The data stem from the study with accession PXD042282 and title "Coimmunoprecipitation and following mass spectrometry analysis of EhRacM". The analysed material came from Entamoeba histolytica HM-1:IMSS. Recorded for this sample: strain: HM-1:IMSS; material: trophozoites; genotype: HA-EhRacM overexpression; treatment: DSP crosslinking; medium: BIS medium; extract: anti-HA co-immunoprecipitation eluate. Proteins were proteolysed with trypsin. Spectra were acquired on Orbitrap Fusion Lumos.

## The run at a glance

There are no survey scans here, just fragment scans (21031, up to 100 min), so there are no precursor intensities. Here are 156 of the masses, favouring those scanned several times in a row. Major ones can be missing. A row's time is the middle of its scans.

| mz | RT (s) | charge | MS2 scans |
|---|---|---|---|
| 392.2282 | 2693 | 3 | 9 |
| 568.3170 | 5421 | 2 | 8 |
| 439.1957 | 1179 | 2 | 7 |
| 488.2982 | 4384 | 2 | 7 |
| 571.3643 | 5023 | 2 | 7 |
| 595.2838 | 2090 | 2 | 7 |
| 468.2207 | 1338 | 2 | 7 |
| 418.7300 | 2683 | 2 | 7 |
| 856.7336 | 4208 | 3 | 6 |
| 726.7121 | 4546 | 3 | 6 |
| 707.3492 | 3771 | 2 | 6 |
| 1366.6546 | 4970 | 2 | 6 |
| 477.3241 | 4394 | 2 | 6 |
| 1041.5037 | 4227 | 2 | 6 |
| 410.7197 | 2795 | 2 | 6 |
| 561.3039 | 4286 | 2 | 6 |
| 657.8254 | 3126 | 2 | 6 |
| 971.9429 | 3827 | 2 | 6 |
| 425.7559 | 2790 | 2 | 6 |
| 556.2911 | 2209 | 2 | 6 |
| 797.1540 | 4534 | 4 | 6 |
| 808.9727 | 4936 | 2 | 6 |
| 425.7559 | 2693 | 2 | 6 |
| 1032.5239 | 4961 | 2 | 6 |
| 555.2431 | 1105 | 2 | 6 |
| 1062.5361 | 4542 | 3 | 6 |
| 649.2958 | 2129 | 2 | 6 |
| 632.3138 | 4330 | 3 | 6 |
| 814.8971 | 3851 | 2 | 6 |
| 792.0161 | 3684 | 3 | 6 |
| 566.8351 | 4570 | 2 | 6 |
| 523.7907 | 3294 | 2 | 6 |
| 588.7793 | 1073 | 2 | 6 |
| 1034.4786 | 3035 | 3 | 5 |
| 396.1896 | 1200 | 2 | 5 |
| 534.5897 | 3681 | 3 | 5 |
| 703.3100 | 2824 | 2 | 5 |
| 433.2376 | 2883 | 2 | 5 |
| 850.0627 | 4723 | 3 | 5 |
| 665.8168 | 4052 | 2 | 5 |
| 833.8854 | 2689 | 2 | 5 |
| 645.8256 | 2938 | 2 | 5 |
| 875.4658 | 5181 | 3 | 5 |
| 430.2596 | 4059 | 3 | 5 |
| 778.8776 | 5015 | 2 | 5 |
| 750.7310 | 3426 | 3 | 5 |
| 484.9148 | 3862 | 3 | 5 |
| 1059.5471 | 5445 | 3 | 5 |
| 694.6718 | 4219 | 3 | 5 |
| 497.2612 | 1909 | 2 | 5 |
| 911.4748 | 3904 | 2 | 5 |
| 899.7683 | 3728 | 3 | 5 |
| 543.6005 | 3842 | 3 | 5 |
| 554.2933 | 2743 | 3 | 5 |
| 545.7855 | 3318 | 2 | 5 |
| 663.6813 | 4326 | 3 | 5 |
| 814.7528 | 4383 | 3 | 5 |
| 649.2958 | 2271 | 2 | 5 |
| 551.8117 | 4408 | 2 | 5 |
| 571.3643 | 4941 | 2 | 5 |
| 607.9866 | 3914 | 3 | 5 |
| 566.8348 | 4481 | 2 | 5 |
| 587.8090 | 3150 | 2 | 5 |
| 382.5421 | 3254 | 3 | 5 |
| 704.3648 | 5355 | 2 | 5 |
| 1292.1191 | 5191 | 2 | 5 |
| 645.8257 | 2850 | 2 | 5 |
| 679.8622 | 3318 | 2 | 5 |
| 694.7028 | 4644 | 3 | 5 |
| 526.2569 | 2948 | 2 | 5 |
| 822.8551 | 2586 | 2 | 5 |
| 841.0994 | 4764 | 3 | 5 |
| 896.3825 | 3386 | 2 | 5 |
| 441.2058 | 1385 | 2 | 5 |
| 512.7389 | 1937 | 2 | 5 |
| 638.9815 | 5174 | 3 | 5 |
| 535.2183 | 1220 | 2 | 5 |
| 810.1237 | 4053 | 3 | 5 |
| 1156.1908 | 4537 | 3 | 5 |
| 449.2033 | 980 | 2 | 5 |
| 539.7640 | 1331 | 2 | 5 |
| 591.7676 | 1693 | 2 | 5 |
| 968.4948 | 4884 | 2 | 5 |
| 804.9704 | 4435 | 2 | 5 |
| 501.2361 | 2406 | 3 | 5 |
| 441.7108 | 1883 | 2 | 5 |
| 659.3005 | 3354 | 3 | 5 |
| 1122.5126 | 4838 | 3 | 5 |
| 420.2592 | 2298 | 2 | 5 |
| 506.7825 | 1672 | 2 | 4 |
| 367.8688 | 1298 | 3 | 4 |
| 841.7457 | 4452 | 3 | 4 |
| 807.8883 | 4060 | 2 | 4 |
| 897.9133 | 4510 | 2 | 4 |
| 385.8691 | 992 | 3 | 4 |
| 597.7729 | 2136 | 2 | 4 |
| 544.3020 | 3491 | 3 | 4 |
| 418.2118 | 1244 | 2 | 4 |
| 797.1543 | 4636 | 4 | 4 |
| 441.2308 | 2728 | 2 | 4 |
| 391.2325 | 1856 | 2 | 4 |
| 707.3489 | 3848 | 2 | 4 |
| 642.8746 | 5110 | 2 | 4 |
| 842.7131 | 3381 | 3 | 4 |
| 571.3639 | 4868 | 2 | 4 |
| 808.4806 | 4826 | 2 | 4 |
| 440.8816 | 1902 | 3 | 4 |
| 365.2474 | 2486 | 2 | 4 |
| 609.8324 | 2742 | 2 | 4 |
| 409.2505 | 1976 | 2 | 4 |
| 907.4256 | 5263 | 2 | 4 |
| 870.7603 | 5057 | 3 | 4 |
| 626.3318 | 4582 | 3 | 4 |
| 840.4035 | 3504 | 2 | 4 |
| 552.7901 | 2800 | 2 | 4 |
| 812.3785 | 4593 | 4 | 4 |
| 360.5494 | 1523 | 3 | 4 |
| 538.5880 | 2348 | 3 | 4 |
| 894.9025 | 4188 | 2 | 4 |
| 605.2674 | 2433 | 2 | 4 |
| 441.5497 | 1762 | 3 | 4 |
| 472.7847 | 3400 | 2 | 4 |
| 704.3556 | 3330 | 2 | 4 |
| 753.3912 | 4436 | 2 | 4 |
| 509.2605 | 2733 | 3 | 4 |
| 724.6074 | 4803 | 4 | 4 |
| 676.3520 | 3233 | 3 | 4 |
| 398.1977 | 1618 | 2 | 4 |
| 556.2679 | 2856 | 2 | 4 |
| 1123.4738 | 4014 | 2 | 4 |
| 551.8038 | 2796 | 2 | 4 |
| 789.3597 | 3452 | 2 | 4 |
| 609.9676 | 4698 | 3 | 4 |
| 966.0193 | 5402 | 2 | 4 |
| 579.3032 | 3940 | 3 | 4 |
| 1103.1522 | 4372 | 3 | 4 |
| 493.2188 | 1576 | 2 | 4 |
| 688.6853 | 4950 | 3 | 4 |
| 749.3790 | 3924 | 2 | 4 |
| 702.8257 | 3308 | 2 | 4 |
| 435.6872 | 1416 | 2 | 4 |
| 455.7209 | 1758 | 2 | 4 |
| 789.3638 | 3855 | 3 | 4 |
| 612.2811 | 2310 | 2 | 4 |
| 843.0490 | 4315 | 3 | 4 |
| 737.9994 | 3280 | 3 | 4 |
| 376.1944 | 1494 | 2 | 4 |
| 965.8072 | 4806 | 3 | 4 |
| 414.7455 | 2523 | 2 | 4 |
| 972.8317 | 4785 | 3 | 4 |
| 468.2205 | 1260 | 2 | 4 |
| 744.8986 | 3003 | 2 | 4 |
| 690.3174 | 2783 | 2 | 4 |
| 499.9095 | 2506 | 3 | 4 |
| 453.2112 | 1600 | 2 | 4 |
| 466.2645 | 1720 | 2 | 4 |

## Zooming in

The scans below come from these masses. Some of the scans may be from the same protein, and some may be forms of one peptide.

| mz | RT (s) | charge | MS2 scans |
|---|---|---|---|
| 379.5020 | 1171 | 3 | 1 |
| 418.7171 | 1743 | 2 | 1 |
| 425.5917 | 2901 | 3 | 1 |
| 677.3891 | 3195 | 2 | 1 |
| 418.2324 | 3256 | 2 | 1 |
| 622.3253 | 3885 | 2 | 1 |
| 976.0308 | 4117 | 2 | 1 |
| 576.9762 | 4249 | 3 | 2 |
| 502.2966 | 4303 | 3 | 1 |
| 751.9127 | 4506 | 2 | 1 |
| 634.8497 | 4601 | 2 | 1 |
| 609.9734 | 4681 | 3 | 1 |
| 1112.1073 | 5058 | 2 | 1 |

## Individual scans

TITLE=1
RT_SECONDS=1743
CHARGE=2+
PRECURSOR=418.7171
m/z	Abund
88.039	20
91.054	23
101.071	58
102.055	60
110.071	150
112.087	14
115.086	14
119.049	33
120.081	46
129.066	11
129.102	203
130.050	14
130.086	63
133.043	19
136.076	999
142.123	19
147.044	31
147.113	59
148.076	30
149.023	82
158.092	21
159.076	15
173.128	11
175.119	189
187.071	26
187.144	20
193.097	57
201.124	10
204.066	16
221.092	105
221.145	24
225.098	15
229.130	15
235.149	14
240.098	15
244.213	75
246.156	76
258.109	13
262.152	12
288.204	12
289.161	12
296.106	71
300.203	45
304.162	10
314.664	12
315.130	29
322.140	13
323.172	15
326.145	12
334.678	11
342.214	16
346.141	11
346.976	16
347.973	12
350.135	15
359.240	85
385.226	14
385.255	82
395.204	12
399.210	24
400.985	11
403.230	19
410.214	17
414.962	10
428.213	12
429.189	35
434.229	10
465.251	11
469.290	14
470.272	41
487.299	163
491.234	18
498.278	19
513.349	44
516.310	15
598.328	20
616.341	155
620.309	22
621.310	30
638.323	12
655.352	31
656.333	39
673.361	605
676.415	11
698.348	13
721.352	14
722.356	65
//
Suggested sequence: YGEQIAR
How sure: 99%
Assignments:
175.119,y1
246.156,y2
359.240,y3
487.299,y4
616.341,y5
673.361,y6
221.092,b2
350.135,b3
158.092,y1-NH3
229.130,y2-NH3
342.214,y3-NH3
469.290,y4-H2O
470.272,y4-NH3
598.328,y5-H2O
655.352,y6-H2O
656.333,y6-NH3
193.097,a2
322.140,a3
159.076,internal GE-CO
187.071,internal GE
240.098,internal EQ-H2O
258.109,internal EQ
315.130,internal GEQ
428.213,internal GEQI
101.071,Q immonium
102.055,E immonium
112.087,R-NH3 immonium
136.076,Y immonium

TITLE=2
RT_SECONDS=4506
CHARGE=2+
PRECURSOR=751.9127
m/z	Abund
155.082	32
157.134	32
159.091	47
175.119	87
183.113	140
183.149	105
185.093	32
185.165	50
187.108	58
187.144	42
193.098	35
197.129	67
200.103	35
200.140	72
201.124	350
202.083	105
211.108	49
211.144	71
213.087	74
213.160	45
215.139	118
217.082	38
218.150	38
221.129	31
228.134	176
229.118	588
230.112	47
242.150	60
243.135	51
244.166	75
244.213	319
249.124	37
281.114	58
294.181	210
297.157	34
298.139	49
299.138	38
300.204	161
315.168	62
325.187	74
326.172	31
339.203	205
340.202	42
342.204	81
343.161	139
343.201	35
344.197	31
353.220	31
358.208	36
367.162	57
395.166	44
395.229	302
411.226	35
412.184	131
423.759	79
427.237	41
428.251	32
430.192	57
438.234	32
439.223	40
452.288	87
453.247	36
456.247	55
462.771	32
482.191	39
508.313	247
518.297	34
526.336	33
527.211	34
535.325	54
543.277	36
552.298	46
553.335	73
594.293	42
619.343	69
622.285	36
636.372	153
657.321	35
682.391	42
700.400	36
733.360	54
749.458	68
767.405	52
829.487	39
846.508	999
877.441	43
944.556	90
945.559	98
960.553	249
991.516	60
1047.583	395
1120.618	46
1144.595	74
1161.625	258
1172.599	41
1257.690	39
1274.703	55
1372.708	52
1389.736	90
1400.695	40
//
Suggested sequence: IDLNSNPLQITFK
How sure: 99%
Assignments:
294.181,y2
395.229,y3
508.313,y4
636.372,y5
749.458,y6
846.508,y7
423.759,y7 2+
960.553,y8
1047.583,y9
1161.625,y10
1274.703,y11
1389.736,y12
229.118,b2
342.204,b3
456.247,b4
543.277,b5
657.321,b6
619.343,y5-NH3
829.487,y7-NH3
1144.595,y10-NH3
1257.690,y11-NH3
1372.708,y12-NH3
211.108,b2-H2O
438.234,b4-H2O
439.223,b4-NH3
201.124,a2
428.251,a4
183.149,internal PL-CO
187.144,internal IT-CO
197.129,internal IT-H2O
200.140,internal LN-CO
202.083,internal NS
211.144,internal PL
215.139,internal IT
221.129,internal TF-CO
228.134,internal LN
242.150,internal LQ
249.124,internal TF
297.157,internal LNS-H2O
299.138,internal SNP
315.168,internal LNS
325.187,internal NPL
339.203,internal PLQ
343.161,internal DLN
343.201,internal QIT
430.192,internal DLNS
452.288,internal PLQI
453.247,internal NPLQ
553.335,internal PLQIT
700.400,internal PLQITF

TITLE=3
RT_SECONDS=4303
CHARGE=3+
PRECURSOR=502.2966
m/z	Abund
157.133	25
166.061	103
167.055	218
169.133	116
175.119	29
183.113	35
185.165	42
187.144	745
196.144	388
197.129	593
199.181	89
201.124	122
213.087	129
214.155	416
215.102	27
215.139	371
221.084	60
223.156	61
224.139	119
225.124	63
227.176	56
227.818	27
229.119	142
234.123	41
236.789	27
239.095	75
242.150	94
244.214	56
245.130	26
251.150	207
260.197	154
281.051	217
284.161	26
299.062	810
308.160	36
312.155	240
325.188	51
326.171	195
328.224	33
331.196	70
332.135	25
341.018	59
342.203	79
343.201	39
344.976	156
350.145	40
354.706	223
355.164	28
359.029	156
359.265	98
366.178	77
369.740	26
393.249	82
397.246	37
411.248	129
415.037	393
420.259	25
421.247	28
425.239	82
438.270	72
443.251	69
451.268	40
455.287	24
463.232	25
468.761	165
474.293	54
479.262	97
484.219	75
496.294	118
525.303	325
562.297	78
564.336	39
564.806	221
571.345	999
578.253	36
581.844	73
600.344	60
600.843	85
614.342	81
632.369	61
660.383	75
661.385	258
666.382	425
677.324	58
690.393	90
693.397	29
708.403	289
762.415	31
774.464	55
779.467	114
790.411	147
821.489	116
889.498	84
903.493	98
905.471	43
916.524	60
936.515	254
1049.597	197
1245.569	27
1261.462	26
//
Suggested sequence: QITLLDIHPDVLK
How sure: 99%
Assignments:
260.197,y2
359.265,y3
474.293,y4
571.345,y5
708.403,y6
354.706,y6 2+
821.489,y7
411.248,y7 2+
936.515,y8
468.761,y8 2+
1049.597,y9
525.303,y9 2+
581.844,y10 2+
632.369,y11 2+
242.150,b2
343.201,b3
690.393,y6-H2O
224.139,b2-H2O
225.124,b2-NH3
325.188,b3-H2O
326.171,b3-NH3
438.270,b4-H2O
666.382,b6-H2O
779.467,b7-H2O
916.524,b8-H2O
564.806,b10-H2O 2+
614.342,b11-H2O 2+
214.155,a2
496.294,p-H2O 3+
312.155,internal PDV
328.224,internal ITL
342.203,internal LLD
350.145,internal HPD
366.178,internal DIH
425.239,internal PDVL
443.251,internal TLLD
455.287,internal LLDI
463.232,internal DIHP
479.262,internal LDIH

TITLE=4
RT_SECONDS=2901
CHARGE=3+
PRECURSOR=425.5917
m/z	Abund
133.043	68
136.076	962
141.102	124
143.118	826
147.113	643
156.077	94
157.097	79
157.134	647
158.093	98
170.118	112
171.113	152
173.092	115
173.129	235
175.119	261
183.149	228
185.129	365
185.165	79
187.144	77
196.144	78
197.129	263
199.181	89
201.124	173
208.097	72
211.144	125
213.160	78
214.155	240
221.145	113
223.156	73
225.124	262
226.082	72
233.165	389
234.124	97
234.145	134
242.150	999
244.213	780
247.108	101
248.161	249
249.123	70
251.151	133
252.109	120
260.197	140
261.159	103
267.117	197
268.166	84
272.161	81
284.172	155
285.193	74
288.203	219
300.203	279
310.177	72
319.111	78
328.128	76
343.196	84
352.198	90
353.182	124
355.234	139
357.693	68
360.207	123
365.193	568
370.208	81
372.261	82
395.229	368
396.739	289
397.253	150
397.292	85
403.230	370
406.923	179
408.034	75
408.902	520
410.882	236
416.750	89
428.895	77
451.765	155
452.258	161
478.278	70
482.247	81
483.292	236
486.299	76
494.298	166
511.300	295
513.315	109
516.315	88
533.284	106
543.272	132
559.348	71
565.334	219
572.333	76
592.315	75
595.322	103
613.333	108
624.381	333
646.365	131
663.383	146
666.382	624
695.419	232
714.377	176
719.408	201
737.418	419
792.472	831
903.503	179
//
Suggested sequence: IQIQPAINHLK
How sure: 99%
Assignments:
147.113,y1
260.197,y2
397.253,y3
511.300,y4
624.381,y5
695.419,y6
792.472,y7
396.739,y7 2+
242.150,b2
355.234,b3
483.292,b4
903.503,y8-NH3
452.258,y8-NH3 2+
225.124,b2-NH3
214.155,a2
365.193,internal INH
370.208,internal QIQ
478.278,internal INHL
533.284,internal PAINH
646.365,internal PAINHL

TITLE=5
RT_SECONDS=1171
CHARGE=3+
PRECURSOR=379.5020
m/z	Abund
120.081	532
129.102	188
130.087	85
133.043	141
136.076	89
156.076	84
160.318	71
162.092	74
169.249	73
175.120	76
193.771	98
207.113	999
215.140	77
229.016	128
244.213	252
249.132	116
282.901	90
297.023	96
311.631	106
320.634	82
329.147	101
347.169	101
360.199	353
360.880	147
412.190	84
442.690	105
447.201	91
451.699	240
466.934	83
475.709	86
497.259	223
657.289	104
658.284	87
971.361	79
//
Suggested sequence: SFGSTC(cam)HGAGR
How sure: 99%
Assignments:
175.120,y1
360.199,y4
497.259,y5
249.132,y5 2+
657.289,y6
329.147,y6 2+
451.699,y9 2+
320.634,y6-NH3 2+
442.690,y9-H2O 2+
207.113,a2
120.081,F immonium
133.043,C(cam) immonium

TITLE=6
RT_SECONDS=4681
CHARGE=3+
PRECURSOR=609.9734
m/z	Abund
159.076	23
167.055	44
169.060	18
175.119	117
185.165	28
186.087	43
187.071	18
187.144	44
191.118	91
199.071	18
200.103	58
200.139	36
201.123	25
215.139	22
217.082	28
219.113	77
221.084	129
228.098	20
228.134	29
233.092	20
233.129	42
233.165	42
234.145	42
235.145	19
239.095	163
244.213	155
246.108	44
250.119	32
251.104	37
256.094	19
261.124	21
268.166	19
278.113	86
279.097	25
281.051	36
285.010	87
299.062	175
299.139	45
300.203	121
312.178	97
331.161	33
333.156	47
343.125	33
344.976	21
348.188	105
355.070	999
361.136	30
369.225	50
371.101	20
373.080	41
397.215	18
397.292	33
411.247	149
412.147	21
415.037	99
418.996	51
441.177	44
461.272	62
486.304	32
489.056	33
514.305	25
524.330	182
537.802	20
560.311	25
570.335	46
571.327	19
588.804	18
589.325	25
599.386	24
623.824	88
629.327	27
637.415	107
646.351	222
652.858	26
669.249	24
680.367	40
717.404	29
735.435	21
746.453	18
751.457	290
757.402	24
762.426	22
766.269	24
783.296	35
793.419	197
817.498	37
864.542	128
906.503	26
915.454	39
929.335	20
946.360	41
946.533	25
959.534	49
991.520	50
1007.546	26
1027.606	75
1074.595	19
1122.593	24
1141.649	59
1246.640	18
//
Suggested sequence: SGTDYYNYLNLLVHR
How sure: 99%
Assignments:
175.119,y1
312.178,y2
411.247,y3
524.330,y4
637.415,y5
751.457,y6
864.542,y7
1027.606,y8
514.305,y8 2+
1141.649,y9
571.327,y9 2+
652.858,y10 2+
246.108,b3
361.136,b4
228.098,b3-H2O
343.125,b4-H2O
669.249,b6-H2O
783.296,b7-H2O
946.360,b8-H2O
441.177,internal YYN

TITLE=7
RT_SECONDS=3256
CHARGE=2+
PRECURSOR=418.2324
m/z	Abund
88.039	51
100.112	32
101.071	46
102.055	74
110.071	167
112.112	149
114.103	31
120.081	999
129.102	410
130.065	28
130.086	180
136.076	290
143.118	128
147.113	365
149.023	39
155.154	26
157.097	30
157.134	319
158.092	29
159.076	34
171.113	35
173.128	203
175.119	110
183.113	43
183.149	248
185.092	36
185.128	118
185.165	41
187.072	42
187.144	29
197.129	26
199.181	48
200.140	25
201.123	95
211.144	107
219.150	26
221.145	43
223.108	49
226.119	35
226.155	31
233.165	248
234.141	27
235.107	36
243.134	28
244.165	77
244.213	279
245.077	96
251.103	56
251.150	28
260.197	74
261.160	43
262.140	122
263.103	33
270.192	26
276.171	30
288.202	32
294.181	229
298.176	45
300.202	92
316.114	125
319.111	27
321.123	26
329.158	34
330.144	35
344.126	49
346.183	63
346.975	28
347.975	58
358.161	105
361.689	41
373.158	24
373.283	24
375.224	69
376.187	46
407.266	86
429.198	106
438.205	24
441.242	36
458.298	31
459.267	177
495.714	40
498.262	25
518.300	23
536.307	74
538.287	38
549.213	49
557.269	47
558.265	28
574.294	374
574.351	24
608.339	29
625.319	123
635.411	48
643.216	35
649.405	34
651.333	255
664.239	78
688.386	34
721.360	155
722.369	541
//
Suggested sequence: LADELFK
How sure: 95%
Assignments:
147.113,y1
294.181,y2
407.266,y3
536.307,y4
651.333,y5
722.369,y6
361.689,y6 2+
185.128,b2
429.198,b4
129.102,y1-H2O
130.086,y1-NH3
276.171,y2-H2O
518.300,y4-H2O
157.134,a2
316.114,internal ADE
358.161,internal DEL
88.039,D immonium
102.055,E immonium
120.081,F immonium
Probable second peptide in the scan: LFDIGNR (2+, m/z 417.73): y1 175.119, b2 261.160, y3 346.183, b3 376.187, y4 459.267, y5 574.294, y6 721.360

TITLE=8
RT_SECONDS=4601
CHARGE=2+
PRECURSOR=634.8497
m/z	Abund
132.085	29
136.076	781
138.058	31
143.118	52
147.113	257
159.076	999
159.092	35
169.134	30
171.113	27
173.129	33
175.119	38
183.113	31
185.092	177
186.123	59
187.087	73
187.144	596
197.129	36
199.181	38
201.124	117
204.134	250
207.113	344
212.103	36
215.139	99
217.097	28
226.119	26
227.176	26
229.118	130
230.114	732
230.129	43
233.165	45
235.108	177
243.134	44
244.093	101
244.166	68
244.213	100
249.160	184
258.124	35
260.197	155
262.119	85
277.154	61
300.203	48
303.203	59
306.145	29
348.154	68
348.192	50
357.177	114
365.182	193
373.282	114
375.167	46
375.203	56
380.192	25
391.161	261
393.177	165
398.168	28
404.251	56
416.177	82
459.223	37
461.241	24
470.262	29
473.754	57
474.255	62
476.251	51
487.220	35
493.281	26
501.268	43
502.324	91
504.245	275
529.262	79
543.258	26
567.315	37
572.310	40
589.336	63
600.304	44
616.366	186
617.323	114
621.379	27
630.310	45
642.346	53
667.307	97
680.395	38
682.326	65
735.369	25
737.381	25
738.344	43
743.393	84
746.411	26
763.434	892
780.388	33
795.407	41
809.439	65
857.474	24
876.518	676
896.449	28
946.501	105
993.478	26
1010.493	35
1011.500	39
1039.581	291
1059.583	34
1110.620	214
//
Suggested sequence: SAAYIFNEILK
How sure: 99%
Assignments:
147.113,y1
260.197,y2
373.282,y3
502.324,y4
616.366,y5
763.434,y6
876.518,y7
1039.581,y8
1110.620,y9
159.076,b2
230.114,b3
393.177,b4
746.411,y6-NH3
212.103,b3-H2O
375.167,b4-H2O
365.182,a4
199.181,internal IL-CO
207.113,internal AY-CO
215.139,internal EI-CO
227.176,internal IL
235.108,internal AY
243.134,internal EI
244.093,internal NE
249.160,internal YI-CO
262.119,internal FN
277.154,internal YI
306.145,internal AAY
348.192,internal AYI
357.177,internal NEI
375.203,internal IFN
391.161,internal FNE
470.262,internal NEIL
504.245,internal IFNE
136.076,Y immonium

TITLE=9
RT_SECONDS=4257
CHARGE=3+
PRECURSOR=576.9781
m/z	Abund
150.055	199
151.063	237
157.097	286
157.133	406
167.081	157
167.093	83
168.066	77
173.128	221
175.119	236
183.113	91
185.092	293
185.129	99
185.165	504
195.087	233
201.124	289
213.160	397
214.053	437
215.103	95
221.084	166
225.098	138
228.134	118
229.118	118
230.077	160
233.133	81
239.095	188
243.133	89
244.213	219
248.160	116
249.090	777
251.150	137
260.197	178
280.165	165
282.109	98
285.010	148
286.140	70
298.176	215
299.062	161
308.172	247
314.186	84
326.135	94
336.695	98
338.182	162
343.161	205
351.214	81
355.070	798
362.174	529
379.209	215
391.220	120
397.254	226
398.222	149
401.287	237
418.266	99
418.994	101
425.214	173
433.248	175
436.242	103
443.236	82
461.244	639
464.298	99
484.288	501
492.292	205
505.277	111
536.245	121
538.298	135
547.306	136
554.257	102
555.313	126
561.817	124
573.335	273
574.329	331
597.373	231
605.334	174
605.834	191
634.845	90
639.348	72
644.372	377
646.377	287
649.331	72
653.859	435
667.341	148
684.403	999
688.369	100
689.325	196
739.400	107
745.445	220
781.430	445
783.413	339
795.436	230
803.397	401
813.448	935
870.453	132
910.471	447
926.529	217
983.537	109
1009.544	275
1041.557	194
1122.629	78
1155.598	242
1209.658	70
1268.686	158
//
Suggested sequence: TM(ox)IVINDLESISHLK
How sure: 99%
Assignments:
260.197,y2
397.254,y3
484.288,y4
597.373,y5
684.403,y6
813.448,y7
926.529,y8
1041.557,y9
1155.598,y10
1268.686,y11
634.845,y11 2+
249.090,b2
362.174,b3
461.244,b4
574.329,b5
688.369,b6
803.397,b7
795.436,y7-H2O
398.222,y7-H2O 2+
185.092,b2-CH4SO
298.176,b3-CH4SO
443.236,b4-H2O
739.400,b7-CH4SO
433.248,a4
338.182,internal ISH
343.161,internal IND
425.214,internal SISH
Probable second peptide in the scan: LKEDVVDALVVEGITK (3+, m/z 576.67): y2 248.160, y4 418.266, y5 547.306, y6 646.377, y7 745.445, b8 870.453, b9 983.537

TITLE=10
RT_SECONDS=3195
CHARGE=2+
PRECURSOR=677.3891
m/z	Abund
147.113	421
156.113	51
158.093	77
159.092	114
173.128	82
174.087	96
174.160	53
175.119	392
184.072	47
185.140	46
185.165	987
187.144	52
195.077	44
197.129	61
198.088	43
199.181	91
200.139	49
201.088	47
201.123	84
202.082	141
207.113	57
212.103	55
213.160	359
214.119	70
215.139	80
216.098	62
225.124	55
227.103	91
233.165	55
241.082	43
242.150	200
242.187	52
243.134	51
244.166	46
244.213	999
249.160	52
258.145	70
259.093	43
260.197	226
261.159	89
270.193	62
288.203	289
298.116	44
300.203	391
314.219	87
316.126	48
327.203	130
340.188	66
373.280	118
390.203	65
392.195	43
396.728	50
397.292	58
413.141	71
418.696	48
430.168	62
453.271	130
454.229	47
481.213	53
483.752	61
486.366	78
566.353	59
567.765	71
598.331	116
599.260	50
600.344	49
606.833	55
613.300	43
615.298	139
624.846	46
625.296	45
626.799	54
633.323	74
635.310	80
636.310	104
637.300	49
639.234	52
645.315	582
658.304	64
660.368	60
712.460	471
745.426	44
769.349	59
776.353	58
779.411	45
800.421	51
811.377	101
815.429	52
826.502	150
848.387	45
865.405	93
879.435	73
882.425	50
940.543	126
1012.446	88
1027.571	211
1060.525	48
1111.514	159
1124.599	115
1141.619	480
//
Suggested sequence: LVNSNNPEIIIK
How sure: 99%
Assignments:
147.113,y1
260.197,y2
373.280,y3
486.366,y4
712.460,y6
826.502,y7
940.543,y8
1027.571,y9
1141.619,y10
213.160,b2
327.203,b3
242.187,y2-H2O
1124.599,y10-NH3
625.296,b6-NH3
185.165,a2
298.116,internal NSN-H2O
316.126,internal NSN
340.188,internal PEI
430.168,internal NSNN
453.271,internal PEII
454.229,internal NPEI
566.353,internal PEIII

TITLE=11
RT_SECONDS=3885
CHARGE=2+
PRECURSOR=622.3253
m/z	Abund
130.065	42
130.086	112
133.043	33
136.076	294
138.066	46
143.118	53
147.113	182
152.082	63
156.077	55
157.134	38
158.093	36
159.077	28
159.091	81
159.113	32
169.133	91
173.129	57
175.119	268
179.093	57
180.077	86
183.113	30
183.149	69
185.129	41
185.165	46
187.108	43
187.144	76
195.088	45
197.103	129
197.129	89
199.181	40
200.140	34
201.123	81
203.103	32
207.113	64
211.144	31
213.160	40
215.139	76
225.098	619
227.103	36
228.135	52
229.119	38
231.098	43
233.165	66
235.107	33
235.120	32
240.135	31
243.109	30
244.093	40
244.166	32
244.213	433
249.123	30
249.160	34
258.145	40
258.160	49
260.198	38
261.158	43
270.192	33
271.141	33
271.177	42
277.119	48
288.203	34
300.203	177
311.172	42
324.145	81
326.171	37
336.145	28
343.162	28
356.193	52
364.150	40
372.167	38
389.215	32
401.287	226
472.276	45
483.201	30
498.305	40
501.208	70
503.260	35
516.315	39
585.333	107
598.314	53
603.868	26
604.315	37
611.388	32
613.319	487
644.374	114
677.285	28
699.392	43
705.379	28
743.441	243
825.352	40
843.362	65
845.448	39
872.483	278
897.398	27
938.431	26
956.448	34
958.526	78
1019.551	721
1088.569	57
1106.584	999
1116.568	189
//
Suggested sequence: HSFEVQDLLR
How sure: 99%
Assignments:
175.119,y1
288.203,y2
401.287,y3
516.315,y4
644.374,y5
743.441,y6
872.483,y7
1019.551,y8
1106.584,y9
225.098,b2
372.167,b3
501.208,b4
843.362,b7
956.448,b8
158.093,y1-NH3
270.192,y2-H2O
271.177,y2-NH3
498.305,y4-H2O
1088.569,y9-H2O
483.201,b4-H2O
825.352,b7-H2O
938.431,b8-H2O
197.103,a2
613.319,p-H2O 2+
200.140,internal VQ-CO
201.123,internal EV-CO
207.113,internal SF-CO
228.135,internal VQ
229.119,internal EV
235.107,internal SF
244.093,internal QD
249.123,internal FE-CO
277.119,internal FE
343.162,internal VQD
364.150,internal SFE

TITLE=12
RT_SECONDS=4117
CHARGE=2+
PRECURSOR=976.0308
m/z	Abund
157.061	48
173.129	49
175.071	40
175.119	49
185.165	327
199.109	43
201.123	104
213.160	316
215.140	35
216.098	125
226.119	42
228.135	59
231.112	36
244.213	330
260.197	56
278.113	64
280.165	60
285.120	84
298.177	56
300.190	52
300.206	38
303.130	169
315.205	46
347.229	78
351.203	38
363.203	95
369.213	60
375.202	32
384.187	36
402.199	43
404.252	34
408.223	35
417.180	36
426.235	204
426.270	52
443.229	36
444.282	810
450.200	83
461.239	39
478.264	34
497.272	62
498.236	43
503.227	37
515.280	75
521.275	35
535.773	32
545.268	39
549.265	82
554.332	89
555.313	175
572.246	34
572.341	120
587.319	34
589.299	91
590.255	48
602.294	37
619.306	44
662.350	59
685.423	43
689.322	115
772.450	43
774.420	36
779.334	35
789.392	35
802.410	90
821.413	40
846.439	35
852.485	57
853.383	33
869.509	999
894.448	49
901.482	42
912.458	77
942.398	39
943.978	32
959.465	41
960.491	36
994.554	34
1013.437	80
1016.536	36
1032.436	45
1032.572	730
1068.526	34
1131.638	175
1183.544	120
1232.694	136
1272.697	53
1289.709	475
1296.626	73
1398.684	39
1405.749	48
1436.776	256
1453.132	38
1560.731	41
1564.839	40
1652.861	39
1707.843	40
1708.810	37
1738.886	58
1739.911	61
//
Suggested sequence: VISSQFGTVYPSIQPSLK
How sure: 99%
Assignments:
260.197,y2
347.229,y3
444.282,y4
572.341,y5
685.423,y6
772.450,y7
869.509,y8
1032.572,y9
1131.638,y10
1232.694,y11
1289.709,y12
1436.776,y13
1564.839,y14
1738.886,y16
213.160,b2
300.190,b3
515.280,b5
662.350,b6
426.270,y4-H2O
554.332,y5-H2O
555.313,y5-NH3
852.485,y8-NH3
1272.697,y12-NH3
369.213,b4-H2O
497.272,b5-H2O
802.410,b8-H2O
901.482,b9-H2O
185.165,a2
157.061,internal SS-H2O
173.129,internal IS-CO
175.071,internal SS
201.123,internal IS
216.098,internal SQ
226.119,internal QP
280.165,internal PSI-H2O
285.120,internal SSQ-H2O
298.177,internal PSI
303.130,internal SSQ
426.235,internal PSIQ
450.200,internal SSQF
461.239,internal TVYP

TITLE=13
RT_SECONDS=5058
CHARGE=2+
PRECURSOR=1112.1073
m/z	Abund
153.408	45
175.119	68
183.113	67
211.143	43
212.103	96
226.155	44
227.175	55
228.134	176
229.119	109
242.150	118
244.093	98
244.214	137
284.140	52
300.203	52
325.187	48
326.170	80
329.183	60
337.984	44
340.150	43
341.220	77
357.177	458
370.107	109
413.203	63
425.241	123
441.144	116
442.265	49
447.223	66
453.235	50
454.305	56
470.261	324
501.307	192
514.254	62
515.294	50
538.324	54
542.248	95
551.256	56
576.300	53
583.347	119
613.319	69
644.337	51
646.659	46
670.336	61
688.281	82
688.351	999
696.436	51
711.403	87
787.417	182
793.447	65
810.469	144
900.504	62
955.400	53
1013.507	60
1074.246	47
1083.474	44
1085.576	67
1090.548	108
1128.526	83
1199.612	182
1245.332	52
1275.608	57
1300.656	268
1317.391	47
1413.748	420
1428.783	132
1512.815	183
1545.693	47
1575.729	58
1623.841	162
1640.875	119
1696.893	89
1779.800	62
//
Suggested sequence: LNELIQVITSPDIVPSDIEK
How sure: 99%
Assignments:
688.351,y6
787.417,y7
900.504,y8
1199.612,y11
1300.656,y12
1413.748,y13
1512.815,y14
1640.875,y15
228.134,b2
357.177,b3
470.261,b4
583.347,b5
711.403,b6
810.469,b7
670.336,y6-H2O
1623.841,y15-NH3
340.150,b3-NH3
453.235,b4-NH3
793.447,b7-NH3
329.183,a3
442.265,a4
227.175,internal LI
229.119,internal DI
242.150,internal IQ
244.093,internal NE
326.170,internal PDI
341.220,internal IQV
413.203,internal SPDI
425.241,internal PDIV
454.305,internal LIQV
542.248,internal PSDIE

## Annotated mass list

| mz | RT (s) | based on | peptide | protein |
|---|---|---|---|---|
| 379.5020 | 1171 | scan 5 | SFGSTC(cam)HGAGR | EHI_184560 (or a close relative) |
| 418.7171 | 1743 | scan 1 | YGEQIAR | BRO1 domain-containing protein (C4M203) |
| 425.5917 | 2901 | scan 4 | IQIQPAINHLK | BRO1 domain-containing protein (C4M203) |
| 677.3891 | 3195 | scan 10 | LVNSNNPEIIIK | BRO1 domain-containing protein (C4M203) |
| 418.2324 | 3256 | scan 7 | LADELFK | EHI_184560 |
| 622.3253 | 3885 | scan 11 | HSFEVQDLLR | BRO1 domain-containing protein (C4M203) |
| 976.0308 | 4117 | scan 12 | VISSQFGTVYPSIQPSLK | BRO1 domain-containing protein (C4M203) |
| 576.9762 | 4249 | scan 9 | TM(ox)IVINDLESISHLK | BRO1 domain-containing protein (C4M203) |
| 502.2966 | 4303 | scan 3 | QITLLDIHPDVLK | BRO1 domain-containing protein (C4M203) |
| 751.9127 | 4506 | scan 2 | IDLNSNPLQITFK | BRO1 domain-containing protein (C4M203) |
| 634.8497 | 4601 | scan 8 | SAAYIFNEILK | BRO1 domain-containing protein (C4M203) |
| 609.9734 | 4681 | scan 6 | SGTDYYNYLNLLVHR | BRO1 domain-containing protein (C4M203) |
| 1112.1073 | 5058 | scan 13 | LNELIQVITSPDIVPSDIEK | BRO1 domain-containing protein (C4M203) |

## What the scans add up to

- Scans 1, 2, 3, 4, 6, 8, 9, 10, 11, 12 and 13: 11 peptides of BRO1 domain-containing protein (EHI_165220, C4M203). These scans cover residues 30-47, 56-95, 137-158, 166-178, 265-286, 396-415 and 686-695 of its 898 residues.
- Scans 5 and 7: 2 peptides of RNA-splicing ligase RtcB homolog 2 (EHI_184560, C4M6T2). These scans cover residues 176-182 and 452-462 of its 535 residues. 1 of the peptides could also come from a close relative.